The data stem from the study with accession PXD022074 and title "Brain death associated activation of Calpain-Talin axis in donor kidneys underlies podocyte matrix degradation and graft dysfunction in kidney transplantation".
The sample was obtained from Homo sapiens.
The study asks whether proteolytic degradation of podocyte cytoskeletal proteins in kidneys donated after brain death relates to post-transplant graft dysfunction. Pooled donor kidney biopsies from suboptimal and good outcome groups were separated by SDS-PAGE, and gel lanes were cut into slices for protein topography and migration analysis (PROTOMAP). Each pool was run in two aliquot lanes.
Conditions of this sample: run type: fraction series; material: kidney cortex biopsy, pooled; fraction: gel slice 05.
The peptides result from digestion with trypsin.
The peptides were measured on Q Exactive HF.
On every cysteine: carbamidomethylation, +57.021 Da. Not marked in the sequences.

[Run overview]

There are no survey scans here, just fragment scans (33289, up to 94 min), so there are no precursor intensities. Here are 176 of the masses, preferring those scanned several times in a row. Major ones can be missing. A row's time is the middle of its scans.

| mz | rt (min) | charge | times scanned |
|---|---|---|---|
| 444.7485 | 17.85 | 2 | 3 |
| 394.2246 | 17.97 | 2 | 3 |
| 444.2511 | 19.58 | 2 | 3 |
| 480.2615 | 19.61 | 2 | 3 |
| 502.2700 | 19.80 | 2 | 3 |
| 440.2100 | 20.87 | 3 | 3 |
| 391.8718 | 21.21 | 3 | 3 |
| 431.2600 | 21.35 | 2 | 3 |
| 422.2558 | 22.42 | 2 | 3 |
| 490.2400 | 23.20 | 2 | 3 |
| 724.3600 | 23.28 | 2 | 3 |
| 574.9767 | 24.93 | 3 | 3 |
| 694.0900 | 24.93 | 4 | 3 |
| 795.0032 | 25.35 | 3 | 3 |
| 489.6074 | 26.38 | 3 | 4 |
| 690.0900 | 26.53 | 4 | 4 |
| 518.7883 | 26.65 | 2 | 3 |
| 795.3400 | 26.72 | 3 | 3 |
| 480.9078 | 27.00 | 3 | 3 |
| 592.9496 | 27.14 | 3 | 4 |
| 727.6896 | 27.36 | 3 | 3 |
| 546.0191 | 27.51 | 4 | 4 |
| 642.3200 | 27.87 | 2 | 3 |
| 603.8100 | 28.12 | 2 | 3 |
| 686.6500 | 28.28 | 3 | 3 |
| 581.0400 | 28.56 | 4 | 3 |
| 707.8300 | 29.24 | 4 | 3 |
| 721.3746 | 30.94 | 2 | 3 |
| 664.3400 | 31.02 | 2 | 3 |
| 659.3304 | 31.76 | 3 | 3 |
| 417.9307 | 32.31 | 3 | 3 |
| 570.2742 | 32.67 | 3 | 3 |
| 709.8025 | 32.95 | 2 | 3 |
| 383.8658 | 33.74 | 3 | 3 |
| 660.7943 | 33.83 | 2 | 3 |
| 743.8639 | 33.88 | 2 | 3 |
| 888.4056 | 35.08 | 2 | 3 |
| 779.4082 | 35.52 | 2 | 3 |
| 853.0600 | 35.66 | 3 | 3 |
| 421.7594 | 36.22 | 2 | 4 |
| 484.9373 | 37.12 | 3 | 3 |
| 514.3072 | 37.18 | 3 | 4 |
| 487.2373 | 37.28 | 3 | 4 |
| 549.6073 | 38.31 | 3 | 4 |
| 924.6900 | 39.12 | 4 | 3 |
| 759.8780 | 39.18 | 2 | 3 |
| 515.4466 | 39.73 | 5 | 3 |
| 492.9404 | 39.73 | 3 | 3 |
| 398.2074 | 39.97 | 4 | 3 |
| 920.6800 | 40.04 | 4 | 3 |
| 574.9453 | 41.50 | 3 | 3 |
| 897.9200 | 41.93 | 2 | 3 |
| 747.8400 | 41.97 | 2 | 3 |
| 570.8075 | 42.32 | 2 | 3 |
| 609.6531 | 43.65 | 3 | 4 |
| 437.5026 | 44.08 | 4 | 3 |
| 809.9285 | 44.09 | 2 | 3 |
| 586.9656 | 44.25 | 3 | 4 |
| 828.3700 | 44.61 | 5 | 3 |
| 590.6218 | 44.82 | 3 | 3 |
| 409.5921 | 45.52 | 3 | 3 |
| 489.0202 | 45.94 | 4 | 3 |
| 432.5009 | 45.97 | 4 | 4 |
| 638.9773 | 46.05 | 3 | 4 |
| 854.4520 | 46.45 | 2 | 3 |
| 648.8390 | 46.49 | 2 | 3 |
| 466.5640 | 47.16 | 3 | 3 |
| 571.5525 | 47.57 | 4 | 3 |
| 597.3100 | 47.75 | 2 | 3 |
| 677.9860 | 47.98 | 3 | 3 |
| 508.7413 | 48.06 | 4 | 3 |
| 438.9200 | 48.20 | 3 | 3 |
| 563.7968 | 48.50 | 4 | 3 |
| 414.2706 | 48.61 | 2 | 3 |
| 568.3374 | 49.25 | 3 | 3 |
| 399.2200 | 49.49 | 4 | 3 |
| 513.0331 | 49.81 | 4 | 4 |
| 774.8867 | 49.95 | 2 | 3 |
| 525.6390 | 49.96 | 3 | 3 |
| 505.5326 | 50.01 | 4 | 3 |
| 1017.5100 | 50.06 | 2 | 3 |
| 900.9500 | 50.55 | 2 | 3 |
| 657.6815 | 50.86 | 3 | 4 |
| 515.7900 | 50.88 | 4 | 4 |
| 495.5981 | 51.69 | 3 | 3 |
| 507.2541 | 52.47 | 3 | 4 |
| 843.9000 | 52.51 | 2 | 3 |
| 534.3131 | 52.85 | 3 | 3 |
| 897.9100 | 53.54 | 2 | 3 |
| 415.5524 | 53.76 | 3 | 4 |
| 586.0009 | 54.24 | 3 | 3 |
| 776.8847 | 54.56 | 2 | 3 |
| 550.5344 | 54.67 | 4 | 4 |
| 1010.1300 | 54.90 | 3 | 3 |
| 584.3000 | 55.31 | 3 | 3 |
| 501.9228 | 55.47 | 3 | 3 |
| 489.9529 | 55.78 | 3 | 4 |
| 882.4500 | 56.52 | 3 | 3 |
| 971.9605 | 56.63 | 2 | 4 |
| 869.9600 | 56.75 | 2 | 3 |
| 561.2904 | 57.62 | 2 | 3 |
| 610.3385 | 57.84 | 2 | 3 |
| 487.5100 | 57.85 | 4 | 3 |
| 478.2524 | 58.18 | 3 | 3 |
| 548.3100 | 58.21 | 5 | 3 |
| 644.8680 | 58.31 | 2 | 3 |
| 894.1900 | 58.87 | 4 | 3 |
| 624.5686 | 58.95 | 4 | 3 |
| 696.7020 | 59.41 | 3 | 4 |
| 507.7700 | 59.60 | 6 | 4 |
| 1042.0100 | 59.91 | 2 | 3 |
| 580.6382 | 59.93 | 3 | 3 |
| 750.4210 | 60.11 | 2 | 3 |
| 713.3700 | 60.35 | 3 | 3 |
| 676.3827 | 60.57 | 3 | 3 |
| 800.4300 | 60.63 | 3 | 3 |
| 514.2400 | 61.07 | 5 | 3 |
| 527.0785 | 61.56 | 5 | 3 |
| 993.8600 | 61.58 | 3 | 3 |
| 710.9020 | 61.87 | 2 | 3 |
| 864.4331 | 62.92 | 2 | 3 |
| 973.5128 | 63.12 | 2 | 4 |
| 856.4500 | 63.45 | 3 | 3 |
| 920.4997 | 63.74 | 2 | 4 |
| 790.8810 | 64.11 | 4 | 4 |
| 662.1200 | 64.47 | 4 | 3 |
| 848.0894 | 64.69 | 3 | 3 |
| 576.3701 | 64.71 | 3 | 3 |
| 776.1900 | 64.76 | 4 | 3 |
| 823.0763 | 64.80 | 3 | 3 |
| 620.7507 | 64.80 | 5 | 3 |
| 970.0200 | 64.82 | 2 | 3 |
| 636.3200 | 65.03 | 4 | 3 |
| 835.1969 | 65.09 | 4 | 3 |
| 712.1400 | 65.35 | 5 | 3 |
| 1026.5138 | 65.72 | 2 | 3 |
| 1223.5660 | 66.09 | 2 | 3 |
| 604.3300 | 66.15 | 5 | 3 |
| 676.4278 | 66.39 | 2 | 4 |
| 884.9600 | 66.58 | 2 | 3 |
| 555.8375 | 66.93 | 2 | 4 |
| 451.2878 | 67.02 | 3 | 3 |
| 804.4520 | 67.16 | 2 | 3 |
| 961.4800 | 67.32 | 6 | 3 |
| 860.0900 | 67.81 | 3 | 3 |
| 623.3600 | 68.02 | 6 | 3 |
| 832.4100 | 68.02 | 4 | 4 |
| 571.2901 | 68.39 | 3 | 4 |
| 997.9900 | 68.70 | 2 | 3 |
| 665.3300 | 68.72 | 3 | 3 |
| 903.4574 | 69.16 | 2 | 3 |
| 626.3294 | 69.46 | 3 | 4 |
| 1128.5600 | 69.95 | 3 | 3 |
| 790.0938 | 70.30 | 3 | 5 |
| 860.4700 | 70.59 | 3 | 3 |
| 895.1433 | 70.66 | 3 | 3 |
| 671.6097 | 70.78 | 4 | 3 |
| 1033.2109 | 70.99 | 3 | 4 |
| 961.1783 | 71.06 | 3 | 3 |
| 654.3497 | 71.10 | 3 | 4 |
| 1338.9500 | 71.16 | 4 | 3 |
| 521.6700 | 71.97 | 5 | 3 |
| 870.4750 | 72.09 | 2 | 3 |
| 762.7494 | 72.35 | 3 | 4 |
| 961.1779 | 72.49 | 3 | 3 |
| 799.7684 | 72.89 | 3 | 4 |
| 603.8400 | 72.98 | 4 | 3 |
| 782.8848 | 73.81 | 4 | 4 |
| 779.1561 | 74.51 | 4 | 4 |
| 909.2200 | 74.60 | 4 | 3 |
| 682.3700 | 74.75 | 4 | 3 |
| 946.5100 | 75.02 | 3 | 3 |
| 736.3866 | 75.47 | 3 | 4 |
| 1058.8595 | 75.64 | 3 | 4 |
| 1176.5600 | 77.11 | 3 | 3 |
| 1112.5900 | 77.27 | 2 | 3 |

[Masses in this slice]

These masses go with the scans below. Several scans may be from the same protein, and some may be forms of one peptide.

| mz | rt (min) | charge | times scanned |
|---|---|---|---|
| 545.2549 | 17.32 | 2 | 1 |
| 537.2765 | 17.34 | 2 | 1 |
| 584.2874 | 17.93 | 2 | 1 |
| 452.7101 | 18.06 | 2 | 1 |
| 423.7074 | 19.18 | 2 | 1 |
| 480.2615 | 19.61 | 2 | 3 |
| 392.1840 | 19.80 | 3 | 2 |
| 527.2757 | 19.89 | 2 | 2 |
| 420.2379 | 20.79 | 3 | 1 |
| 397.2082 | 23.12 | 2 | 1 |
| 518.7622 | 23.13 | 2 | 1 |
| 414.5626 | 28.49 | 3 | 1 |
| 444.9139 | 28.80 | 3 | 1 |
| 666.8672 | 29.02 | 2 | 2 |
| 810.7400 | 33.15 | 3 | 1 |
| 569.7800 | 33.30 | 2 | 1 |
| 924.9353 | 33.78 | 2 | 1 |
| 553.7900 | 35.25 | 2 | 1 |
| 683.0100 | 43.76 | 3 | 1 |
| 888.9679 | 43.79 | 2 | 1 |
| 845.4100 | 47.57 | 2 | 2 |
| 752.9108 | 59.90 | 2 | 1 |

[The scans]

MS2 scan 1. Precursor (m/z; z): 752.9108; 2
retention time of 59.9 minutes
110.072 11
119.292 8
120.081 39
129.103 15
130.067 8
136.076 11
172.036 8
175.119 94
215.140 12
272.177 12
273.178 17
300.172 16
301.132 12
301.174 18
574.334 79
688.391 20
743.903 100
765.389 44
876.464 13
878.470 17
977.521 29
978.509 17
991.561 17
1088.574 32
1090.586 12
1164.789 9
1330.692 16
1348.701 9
Possible sequences:
1. ELDRLLSGFGLER (prob. 99%)
From: Tensin-1 (TNS1, Q9HBL0)
Explained peaks:
* 120.081 = imm(F)
* 175.119 = y1
* 215.140 = a2
* 574.334 = y10^2+
* 688.391 = y12^2+
* 743.903 = precursor-H2O^2+
* 765.389 = y7
* 878.470 = y8
* 991.561 = y9
* 1088.574 = b10
* 1330.692 = b12

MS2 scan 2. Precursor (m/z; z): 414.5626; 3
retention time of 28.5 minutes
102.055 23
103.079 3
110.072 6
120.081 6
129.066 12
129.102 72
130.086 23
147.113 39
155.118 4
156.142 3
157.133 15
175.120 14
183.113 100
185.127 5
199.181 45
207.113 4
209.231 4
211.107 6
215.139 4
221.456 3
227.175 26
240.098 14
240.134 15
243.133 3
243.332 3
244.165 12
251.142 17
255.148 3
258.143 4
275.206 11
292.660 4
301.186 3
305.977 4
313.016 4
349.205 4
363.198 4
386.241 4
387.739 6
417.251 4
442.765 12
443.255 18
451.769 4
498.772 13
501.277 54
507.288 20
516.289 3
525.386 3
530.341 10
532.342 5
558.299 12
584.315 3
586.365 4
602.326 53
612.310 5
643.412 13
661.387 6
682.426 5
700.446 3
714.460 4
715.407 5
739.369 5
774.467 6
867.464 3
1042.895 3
Possible sequences:
1. [-17.0265]-QVEQLEKEKK (prob. 99%)
From: Eukaryotic translation initiation factor 3 subunit A (EIF3A, Q14152)
Explained peaks:
* 102.055 = imm(E)
* 129.102 = y1-H2O
* 130.086 = y1-NH3
* 147.113 = y1
* 183.113 = a2
* 211.107 = b2
* 275.206 = y2
* 386.241 = y3-H2O
* 387.739 = y6^2+
* 442.765 = y7-H2O^2+
* 443.255 = y7-NH3^2+
* 451.769 = y7^2+
* 507.288 = y8-H2O^2+
* 516.289 = y8^2+
* 532.342 = y4
* 661.387 = y5
* 774.467 = y6

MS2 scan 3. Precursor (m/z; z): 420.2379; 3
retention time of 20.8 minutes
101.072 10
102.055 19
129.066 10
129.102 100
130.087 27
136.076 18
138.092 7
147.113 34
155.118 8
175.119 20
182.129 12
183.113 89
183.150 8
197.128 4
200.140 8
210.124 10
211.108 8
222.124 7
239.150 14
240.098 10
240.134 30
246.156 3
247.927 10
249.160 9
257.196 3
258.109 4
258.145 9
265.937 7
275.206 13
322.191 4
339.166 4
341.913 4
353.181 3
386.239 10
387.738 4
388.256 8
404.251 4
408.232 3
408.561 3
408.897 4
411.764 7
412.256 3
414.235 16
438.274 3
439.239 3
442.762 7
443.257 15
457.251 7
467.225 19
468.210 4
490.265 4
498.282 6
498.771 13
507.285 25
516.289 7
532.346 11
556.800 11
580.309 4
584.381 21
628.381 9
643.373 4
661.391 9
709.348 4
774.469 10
Against scan 2, the neutral mass is about 17.03 Da heavier. Shared peaks include scan 2's y1, y2, y4, y5, y6, y6^2+ and y8^2+.
Possible sequences:
1. QVEQLEKEKK (prob. 99%)
From: Eukaryotic translation initiation factor 3 subunit A (EIF3A, Q14152)
Explained peaks:
* 101.072 = a1
* 102.055 = imm(E)
* 129.102 = y1-H2O
* 130.087 = y1-NH3
* 147.113 = y1
* 200.140 = a2
* 210.124 = b2-H2O
* 211.108 = b2-NH3
* 257.196 = y2-H2O
* 275.206 = y2
* 322.191 = y5-H2O^2+
* 339.166 = b3-H2O
* 386.239 = y3-H2O
* 387.738 = y6^2+
* 404.251 = y3
* 414.235 = precursor-H2O^3+
* 442.762 = y7-H2O^2+
* 443.257 = y7-NH3^2+
* 467.225 = b4-H2O
* 468.210 = b4-NH3
* 507.285 = y8-H2O^2+
* 516.289 = y8^2+
* 532.346 = y4
* 556.800 = b9^2+
* 580.309 = b5-H2O
* 643.373 = y5-H2O
* 661.391 = y5
* 709.348 = b6-H2O
* 774.469 = y6

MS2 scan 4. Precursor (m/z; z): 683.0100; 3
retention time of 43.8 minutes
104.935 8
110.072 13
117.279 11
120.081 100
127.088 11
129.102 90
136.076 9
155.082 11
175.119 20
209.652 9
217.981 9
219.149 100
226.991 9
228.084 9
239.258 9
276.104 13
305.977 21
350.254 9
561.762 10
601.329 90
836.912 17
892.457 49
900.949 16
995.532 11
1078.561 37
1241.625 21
Possible sequences:
1. FVQDTSKYWYKPEISR (prob. 90%)
From: Tensin-1 (TNS1, Q9HBL0)
Explained peaks:
* 120.081 = imm(F)
* 136.076 = imm(Y)
* 175.119 = y1
* 219.149 = a2
* 601.329 = y5
* 836.912 = b13^2+
* 900.949 = y14^2+
* 1078.561 = y8
* 1241.625 = y9

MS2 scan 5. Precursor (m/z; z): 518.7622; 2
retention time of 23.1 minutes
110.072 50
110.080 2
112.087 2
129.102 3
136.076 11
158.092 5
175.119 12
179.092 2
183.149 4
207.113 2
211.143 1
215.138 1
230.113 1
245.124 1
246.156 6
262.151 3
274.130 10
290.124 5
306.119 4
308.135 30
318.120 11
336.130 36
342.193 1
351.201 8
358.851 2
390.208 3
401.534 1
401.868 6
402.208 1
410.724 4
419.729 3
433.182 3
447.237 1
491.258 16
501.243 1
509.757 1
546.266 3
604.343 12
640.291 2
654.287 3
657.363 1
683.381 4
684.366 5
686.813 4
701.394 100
Possible sequences:
1. [-17.0265]-QSHPLTQSR (prob. 99%)
From: Tensin-1 (TNS1, Q9HBL0)
Explained peaks:
* 110.072 = imm(H)
* 112.087 = imm(R-NH3)
* 158.092 = y1-NH3
* 175.119 = y1
* 183.149 = int(PL-CO)
* 211.143 = int(PL)
* 215.138 = int(LT)
* 230.113 = int(TQ)
* 245.124 = y2-NH3
* 262.151 = y2
* 308.135 = a3
* 318.120 = b3-H2O
* 336.130 = b3
* 342.193 = y6-H2O^2+
* 351.201 = y6^2+
* 390.208 = y3
* 410.724 = y7-H2O^2+
* 419.729 = y7^2+
* 433.182 = b4
* 491.258 = y4
* 509.757 = precursor-H2O^2+
* 546.266 = b5
* 604.343 = y5
* 683.381 = y6-H2O
* 684.366 = y6-NH3
* 701.394 = y6

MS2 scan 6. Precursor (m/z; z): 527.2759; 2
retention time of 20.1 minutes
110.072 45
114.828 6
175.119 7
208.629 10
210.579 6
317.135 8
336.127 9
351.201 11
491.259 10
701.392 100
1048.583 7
Relative to scan 5, this peptide measures about 17.03 Da heavier. Shared peaks include scan 5's y1, y4, y6 and y6^2+.
Possible sequences:
1. QSHPLTQSR (prob. 90%)
From: Tensin-1 (TNS1, Q9HBL0)
Explained peaks:
* 110.072 = imm(H)
* 175.119 = y1
* 336.127 = b3-NH3
* 351.201 = y6^2+
* 491.259 = y4
* 701.392 = y6

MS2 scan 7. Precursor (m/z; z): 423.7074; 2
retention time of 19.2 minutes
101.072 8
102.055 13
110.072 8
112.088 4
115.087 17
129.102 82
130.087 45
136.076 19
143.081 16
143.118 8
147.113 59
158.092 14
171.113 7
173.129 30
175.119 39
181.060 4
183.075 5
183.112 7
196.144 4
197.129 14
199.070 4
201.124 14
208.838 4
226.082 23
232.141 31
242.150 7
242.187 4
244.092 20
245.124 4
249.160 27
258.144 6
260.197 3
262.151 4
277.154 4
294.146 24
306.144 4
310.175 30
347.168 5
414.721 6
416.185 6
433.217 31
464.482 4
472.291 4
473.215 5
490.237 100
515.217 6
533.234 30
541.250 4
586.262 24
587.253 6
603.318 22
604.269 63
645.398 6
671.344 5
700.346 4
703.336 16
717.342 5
Possible sequences:
1. ENLGGNSR (prob. 99%)
From: Kinesin-like protein KIF1B (KIF1B, O60333) (or a close relative)
Explained peaks:
* 102.055 = a1
* 112.088 = imm(R-NH3)
* 158.092 = y1-NH3
* 175.119 = y1
* 226.082 = b2-H2O
* 244.092 = b2
* 245.124 = y2-NH3
* 262.151 = y2
* 416.185 = y4-NH3
* 433.217 = y4
* 473.215 = y5-NH3
* 490.237 = y5
* 603.318 = y6
* 700.346 = y7-NH3

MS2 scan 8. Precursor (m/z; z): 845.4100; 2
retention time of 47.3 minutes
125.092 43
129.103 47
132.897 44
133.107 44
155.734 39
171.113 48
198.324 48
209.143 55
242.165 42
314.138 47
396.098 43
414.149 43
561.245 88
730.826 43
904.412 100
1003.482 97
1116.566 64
Possible sequences:
1. SNSGEVIVTLEPCER (prob. 90%)
From: Kinesin-like protein KIF1B (KIF1B, O60333)
Explained peaks:
* 561.245 = y4
* 904.412 = y7
* 1003.482 = y8
* 1116.566 = y9

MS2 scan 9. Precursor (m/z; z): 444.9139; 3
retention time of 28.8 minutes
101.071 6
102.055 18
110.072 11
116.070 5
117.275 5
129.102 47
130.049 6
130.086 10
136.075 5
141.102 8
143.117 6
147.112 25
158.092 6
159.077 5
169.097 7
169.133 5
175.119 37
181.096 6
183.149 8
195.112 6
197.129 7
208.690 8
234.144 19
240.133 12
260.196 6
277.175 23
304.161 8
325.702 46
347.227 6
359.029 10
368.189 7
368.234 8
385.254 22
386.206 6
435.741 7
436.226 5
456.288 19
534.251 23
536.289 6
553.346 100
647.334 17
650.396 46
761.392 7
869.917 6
Possible sequences:
1. EKQPAEPPAPLR (prob. 99%)
From: Tensin-1 (TNS1, Q9HBL0)
Explained peaks:
* 101.071 = imm(Q)
* 102.055 = a1
* 141.102 = int(PA-CO)
* 158.092 = y1-NH3
* 169.097 = int(PA)
* 175.119 = y1
* 195.112 = int(PP)
* 240.133 = b2-H2O
* 277.175 = y5^2+
* 325.702 = y6^2+
* 368.189 = b3-H2O
* 368.234 = y3-NH3
* 385.254 = y3
* 386.206 = b3
* 456.288 = y4
* 536.289 = b5-H2O
* 553.346 = y5
* 650.396 = y6

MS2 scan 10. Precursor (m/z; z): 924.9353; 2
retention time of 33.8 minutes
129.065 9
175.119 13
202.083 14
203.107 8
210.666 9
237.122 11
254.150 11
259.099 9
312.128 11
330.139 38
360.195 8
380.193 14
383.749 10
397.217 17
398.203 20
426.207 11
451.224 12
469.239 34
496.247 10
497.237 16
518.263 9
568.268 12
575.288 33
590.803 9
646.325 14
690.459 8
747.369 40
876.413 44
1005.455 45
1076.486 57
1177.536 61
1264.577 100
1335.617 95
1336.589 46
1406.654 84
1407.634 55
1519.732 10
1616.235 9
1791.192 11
Possible sequences:
1. AGNSLAASTAEETAGSAQGR (prob. 99%)
From: Laminin subunit beta-2 (LAMB2, P55268)
Explained peaks:
* 129.065 = b2
* 175.119 = y1
* 202.083 = int(NS)
* 312.128 = b4-H2O
* 330.139 = b4
* 360.195 = y3
* 496.247 = b6-H2O
* 497.237 = b6-NH3
* 518.263 = y5
* 568.268 = b7-NH3
* 575.288 = y6
* 646.325 = y7
* 747.369 = y8
* 876.413 = y9
* 1005.455 = y10
* 1076.486 = y11
* 1177.536 = y12
* 1264.577 = y13
* 1335.617 = y14
* 1406.654 = y15
* 1519.732 = y16

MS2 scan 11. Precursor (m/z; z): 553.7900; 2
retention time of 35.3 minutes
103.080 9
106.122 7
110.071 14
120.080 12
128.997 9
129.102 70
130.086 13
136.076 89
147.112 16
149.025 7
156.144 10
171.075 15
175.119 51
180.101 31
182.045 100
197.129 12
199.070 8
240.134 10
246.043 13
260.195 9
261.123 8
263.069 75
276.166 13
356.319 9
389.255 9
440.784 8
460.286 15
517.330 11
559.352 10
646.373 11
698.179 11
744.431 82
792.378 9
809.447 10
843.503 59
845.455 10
Possible sequences:
1. [-17.0265]-QSVYEEKLK (prob. 95%)
From: Eukaryotic translation initiation factor 3 subunit A (EIF3A, Q14152)
Explained peaks:
* 129.102 = y1-H2O
* 130.086 = y1-NH3
* 136.076 = imm(Y)
* 147.112 = y1
* 171.075 = a2
* 182.045 = b2-NH3
* 199.070 = b2
* 260.195 = y2
* 517.330 = y4
* 646.373 = y5
Probable second peptide in the scan: DM[+15.9949]VGQVAITR, 2+, precursor 553.29. Ions: y1 175.119, b2 263.069, y2 276.166, y4 460.286, y5 559.352, y7 744.431, y8 843.503

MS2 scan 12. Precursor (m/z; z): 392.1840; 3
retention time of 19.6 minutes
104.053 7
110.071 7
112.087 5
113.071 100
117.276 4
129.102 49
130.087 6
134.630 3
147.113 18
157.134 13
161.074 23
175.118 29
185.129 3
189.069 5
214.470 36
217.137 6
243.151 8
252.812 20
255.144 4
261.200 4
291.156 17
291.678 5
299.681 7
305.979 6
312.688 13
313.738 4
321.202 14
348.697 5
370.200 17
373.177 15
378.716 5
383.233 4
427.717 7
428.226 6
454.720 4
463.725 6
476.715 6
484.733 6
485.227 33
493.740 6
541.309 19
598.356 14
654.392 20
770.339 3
Possible sequences:
1. GMDDDRGPRR (prob. 99%)
From: Eukaryotic translation initiation factor 3 subunit A (EIF3A, Q14152)
Explained peaks:
* 104.053 = imm(M)
* 112.087 = imm(R-NH3)
* 161.074 = a2
* 175.118 = y1
* 189.069 = b2
* 243.151 = y4^2+
* 291.156 = y7^3+
* 312.688 = y5-NH3^2+
* 321.202 = y5^2+
* 370.200 = y6-NH3^2+
* 373.177 = y9^3+
* 378.716 = y6^2+
* 427.717 = y7-NH3^2+
* 484.733 = y8-H2O^2+
* 485.227 = y8-NH3^2+
* 493.740 = y8^2+

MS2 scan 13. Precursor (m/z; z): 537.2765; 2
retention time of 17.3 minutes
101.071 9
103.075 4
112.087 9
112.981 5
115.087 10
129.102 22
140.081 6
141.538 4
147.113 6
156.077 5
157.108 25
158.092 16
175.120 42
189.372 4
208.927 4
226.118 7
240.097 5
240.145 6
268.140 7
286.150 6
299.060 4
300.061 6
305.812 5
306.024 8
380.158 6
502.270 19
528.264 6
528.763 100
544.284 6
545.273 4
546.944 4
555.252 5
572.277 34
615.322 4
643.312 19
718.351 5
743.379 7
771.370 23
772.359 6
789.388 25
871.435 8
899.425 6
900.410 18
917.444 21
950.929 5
Possible sequences:
1. RQASEAQQR (prob. 99%)
From: Laminin subunit beta-2 (LAMB2, P55268)
Explained peaks:
* 101.071 = imm(Q)
* 112.087 = imm(R-NH3)
* 157.108 = y1-H2O
* 158.092 = y1-NH3
* 175.120 = y1
* 268.140 = b2-NH3
* 286.150 = y2-NH3
* 502.270 = y4
* 528.264 = precursor-H2O^2+
* 528.763 = precursor-NH3^2+
* 544.284 = a5
* 555.252 = b5-NH3
* 572.277 = b5
* 615.322 = a6
* 643.312 = b6
* 718.351 = y6
* 743.379 = a7
* 771.370 = b7
* 772.359 = y7-NH3
* 789.388 = y7
* 871.435 = a8
* 899.425 = b8
* 900.410 = y8-NH3
* 917.444 = y8

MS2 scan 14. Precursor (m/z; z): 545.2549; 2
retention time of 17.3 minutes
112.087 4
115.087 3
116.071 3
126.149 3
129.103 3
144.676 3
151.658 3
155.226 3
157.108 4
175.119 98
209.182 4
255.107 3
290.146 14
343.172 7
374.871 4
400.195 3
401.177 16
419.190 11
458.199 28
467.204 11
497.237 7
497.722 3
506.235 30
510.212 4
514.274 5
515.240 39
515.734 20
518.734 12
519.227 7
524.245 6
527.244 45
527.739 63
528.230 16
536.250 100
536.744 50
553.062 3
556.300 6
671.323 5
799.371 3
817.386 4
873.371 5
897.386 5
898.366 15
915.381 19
Possible sequences:
1. RGEGRDEDR (prob. 99%)
From: Eukaryotic translation initiation factor 3 subunit A (EIF3A, Q14152)
Explained peaks:
* 112.087 = imm(R-NH3)
* 157.108 = y1-H2O
* 175.119 = y1
* 290.146 = y2
* 343.172 = b3
* 400.195 = b4
* 401.177 = y3-H2O
* 419.190 = y3
* 458.199 = b8^2+
* 467.204 = y8^2+
* 536.250 = precursor-H2O^2+
* 536.744 = precursor-NH3^2+
* 556.300 = b5
* 671.323 = b6
* 897.386 = b8-H2O
* 898.366 = b8-NH3
* 915.381 = b8

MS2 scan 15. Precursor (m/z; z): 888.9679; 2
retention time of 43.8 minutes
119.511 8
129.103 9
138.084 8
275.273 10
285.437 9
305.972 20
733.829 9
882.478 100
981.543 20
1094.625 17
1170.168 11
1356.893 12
Possible sequences:
1. FYEDKIVPIGQPSQR (prob. 60%)
2. something unlisted (prob. 40%)
From: Tensin-1 (TNS1, Q9HBL0), if the peptide is right
Explained peaks:
* 882.478 = y8
* 981.543 = y9
* 1094.625 = y10

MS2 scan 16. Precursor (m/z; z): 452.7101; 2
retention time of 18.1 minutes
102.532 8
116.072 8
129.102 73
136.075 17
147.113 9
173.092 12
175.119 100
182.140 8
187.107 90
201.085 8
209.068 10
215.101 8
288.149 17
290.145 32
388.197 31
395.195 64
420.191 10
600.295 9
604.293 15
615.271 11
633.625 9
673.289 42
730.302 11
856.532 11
Possible sequences:
1. DVDREDR (prob. 95%)
From: Eukaryotic translation initiation factor 3 subunit A (EIF3A, Q14152)
Explained peaks:
* 175.119 = y1
* 187.107 = a2
* 215.101 = b2
* 288.149 = y4^2+
* 290.145 = y2
* 395.195 = y6^2+
* 615.271 = b5
* 673.289 = y5-NH3
* 730.302 = b6

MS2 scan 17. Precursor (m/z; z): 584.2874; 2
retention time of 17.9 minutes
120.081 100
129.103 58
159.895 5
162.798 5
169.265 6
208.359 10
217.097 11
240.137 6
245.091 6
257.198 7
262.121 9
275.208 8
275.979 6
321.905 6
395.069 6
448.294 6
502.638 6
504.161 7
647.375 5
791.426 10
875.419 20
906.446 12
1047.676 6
Possible sequences:
1. FNDGSDEKKK (prob. 90%)
From: ATP synthase F(1) complex subunit alpha, mitochondrial (ATP5F1A, P25705)
Explained peaks:
* 120.081 = imm(F)
* 129.103 = y1-H2O
* 245.091 = b2-NH3
* 257.198 = y2-H2O
* 262.121 = b2
* 275.208 = y2
* 647.375 = y5
* 791.426 = y7
* 906.446 = y8

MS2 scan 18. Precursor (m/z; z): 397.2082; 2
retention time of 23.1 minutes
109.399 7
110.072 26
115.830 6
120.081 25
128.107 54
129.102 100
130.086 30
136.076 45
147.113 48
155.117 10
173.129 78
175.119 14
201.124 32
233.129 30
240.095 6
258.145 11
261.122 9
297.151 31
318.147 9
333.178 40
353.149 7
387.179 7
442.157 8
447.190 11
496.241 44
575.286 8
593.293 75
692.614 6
Possible sequences:
1. VTPYGEK (prob. 75%)
2. something unlisted (prob. 25%)
From: Kinesin-like protein KIF1B (KIF1B, O60333), if the peptide is right
Explained peaks:
* 129.102 = y1-H2O
* 130.086 = y1-NH3
* 136.076 = imm(Y)
* 147.113 = y1
* 173.129 = a2
* 201.124 = b2
* 233.129 = int(PY-CO)
* 258.145 = y2-H2O
* 261.122 = int(PY)
* 297.151 = y5^2+
* 318.147 = int(PYG)
* 333.178 = y3
* 447.190 = int(PYGE)
* 496.241 = y4
* 575.286 = y5-H2O
* 593.293 = y5

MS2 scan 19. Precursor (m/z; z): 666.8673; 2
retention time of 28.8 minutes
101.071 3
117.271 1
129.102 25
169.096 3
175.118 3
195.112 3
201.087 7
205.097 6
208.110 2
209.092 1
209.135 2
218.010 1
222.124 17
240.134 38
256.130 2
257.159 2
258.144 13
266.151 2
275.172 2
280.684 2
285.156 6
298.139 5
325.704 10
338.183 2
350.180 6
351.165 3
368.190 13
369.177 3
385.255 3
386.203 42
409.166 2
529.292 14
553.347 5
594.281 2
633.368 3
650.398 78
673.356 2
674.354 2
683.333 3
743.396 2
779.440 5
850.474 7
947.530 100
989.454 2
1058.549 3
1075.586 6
Same neutral mass as scan 9, at another charge and at about the same time. The peaks in common include scan 9's b3, y1, y3, y5, y6 and y6^2+.
Possible sequences:
1. EKQPAEPPAPLR (prob. 99%)
From: Tensin-1 (TNS1, Q9HBL0)
Explained peaks:
* 101.071 = imm(Q)
* 169.096 = int(PA)
* 175.118 = y1
* 195.112 = int(PP)
* 201.087 = int(AE)
* 240.134 = b2-H2O
* 257.159 = int(KQ)
* 258.144 = b2
* 266.151 = int(PPA)
* 298.139 = int(PAE)
* 325.704 = y6^2+
* 368.190 = b3-H2O
* 369.177 = b3-NH3
* 385.255 = y3
* 386.203 = b3
* 529.292 = y10-H2O^2+
* 553.347 = y5
* 633.368 = y6-NH3
* 650.398 = y6
* 683.333 = b6
* 779.440 = y7
* 850.474 = y8
* 947.530 = y9
* 1075.586 = y10

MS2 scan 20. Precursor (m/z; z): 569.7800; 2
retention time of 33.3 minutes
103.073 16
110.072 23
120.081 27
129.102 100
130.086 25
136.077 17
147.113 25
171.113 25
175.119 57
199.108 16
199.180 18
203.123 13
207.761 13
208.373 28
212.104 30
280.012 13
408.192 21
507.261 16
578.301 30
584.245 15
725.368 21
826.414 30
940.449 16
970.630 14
Possible sequences:
1. TPNTFAVCTK (prob. 99%)
From: Kinesin-like protein KIF1B (KIF1B, O60333)
Explained peaks:
* 120.081 = imm(F)
* 129.102 = y1-H2O
* 130.086 = y1-NH3
* 147.113 = y1
* 171.113 = a2
* 199.108 = b2
* 212.104 = int(PN)
* 408.192 = y3
* 507.261 = y4
* 578.301 = y5
* 725.368 = y6
* 826.414 = y7
* 940.449 = y8

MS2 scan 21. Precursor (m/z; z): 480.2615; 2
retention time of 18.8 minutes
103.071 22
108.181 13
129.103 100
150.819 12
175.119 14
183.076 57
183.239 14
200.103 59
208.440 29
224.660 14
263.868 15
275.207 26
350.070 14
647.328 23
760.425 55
Possible sequences:
1. AQLENEKK (prob. 90%)
From: Radixin (RDX, P35241)
Explained peaks:
* 129.103 = y1-H2O
* 183.076 = b2-NH3
* 200.103 = b2
* 275.207 = y2
* 647.328 = y5
* 760.425 = y6

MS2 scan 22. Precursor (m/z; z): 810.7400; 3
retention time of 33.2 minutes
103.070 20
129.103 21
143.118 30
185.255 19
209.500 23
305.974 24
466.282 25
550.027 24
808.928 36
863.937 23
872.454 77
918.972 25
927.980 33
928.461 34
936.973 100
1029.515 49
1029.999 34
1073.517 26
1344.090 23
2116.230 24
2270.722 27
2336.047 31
Possible sequences:
1. GLNSWQ[+0.9840]QQQQQQQQPRPPPR (prob. 60%)
2. something unlisted (prob. 40%)
From: Tensin-1 (TNS1, Q9HBL0), if the peptide is right
Explained peaks:
* 143.118 = a2
* 466.282 = y4
* 863.937 = y14-NH3^2+
* 872.454 = y14^2+
* 928.461 = y15-NH3^2+
* 936.973 = y15^2+
* 1029.999 = y16^2+
* 1073.517 = y17^2+

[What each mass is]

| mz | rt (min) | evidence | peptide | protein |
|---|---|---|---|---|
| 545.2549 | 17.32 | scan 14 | RGEGRDEDR | EIF3A |
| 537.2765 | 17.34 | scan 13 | RQASEAQQR | LAMB2 |
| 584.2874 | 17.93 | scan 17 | FNDGSDEKKK | ATP5F1A |
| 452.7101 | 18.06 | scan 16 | DVDREDR | EIF3A |
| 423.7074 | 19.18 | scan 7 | ENLGGNSR | KIF1B (or a close relative) |
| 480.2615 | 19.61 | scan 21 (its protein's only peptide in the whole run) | AQLENEKK | RDX (rests on one peptide) |
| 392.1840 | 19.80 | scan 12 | GMDDDRGPRR | EIF3A |
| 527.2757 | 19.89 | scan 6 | QSHPLTQSR | TNS1 |
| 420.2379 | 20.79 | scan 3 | QVEQLEKEKK | EIF3A |
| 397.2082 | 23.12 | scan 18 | VTPYGEK (uncertain) | KIF1B, if the peptide is right |
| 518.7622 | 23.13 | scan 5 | [-17.0265]-QSHPLTQSR | TNS1 |
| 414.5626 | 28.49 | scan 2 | [-17.0265]-QVEQLEKEKK | EIF3A |
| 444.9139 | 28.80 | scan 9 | EKQPAEPPAPLR | TNS1 |
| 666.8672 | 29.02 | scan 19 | EKQPAEPPAPLR | TNS1 |
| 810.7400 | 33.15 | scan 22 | GLNSWQ[+0.9840]QQQQQQQQPRPPPR (uncertain) | TNS1, if the peptide is right |
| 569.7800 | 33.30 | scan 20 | TPNTFAVCTK | KIF1B |
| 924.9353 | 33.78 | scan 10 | AGNSLAASTAEETAGSAQGR | LAMB2 |
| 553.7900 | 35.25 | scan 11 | [-17.0265]-QSVYEEKLK | EIF3A |
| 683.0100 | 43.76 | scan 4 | FVQDTSKYWYKPEISR | TNS1 |
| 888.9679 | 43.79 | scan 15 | FYEDKIVPIGQPSQR (uncertain) | TNS1, if the peptide is right |
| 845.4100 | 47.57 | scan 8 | SNSGEVIVTLEPCER | KIF1B |
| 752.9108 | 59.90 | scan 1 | ELDRLLSGFGLER | TNS1 |

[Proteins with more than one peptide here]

- Scans 1, 4, 5, 6, 9 and 19: 4 peptides of Tensin-1 (TNS1, Q9HBL0). These scans cover residues 564-576, 880-888, 1008-1019 and 1559-1574 of its 1839 residues. Scans 15 and 22 may belong here too.
- Scans 2, 3, 11, 12, 14 and 16: 5 peptides of Eukaryotic translation initiation factor 3 subunit A (EIF3A, Q14152). These scans cover residues 673-682, 769-777, 920-928, 961-970 and 1232-1238 of its 1382 residues.
- Scans 7, 8 and 20: 3 peptides of Kinesin-like protein KIF1B (KIF1B, O60333). These scans cover residues 317-324, 588-602 and 1764-1773 of its 1816 residues. 1 of the peptides could also come from a close relative. Scan 18 may belong here too.
- Scans 10 and 13: 2 peptides of Laminin subunit beta-2 (LAMB2, P55268). These scans cover residues 1482-1490 and 1675-1694 of its 1798 residues.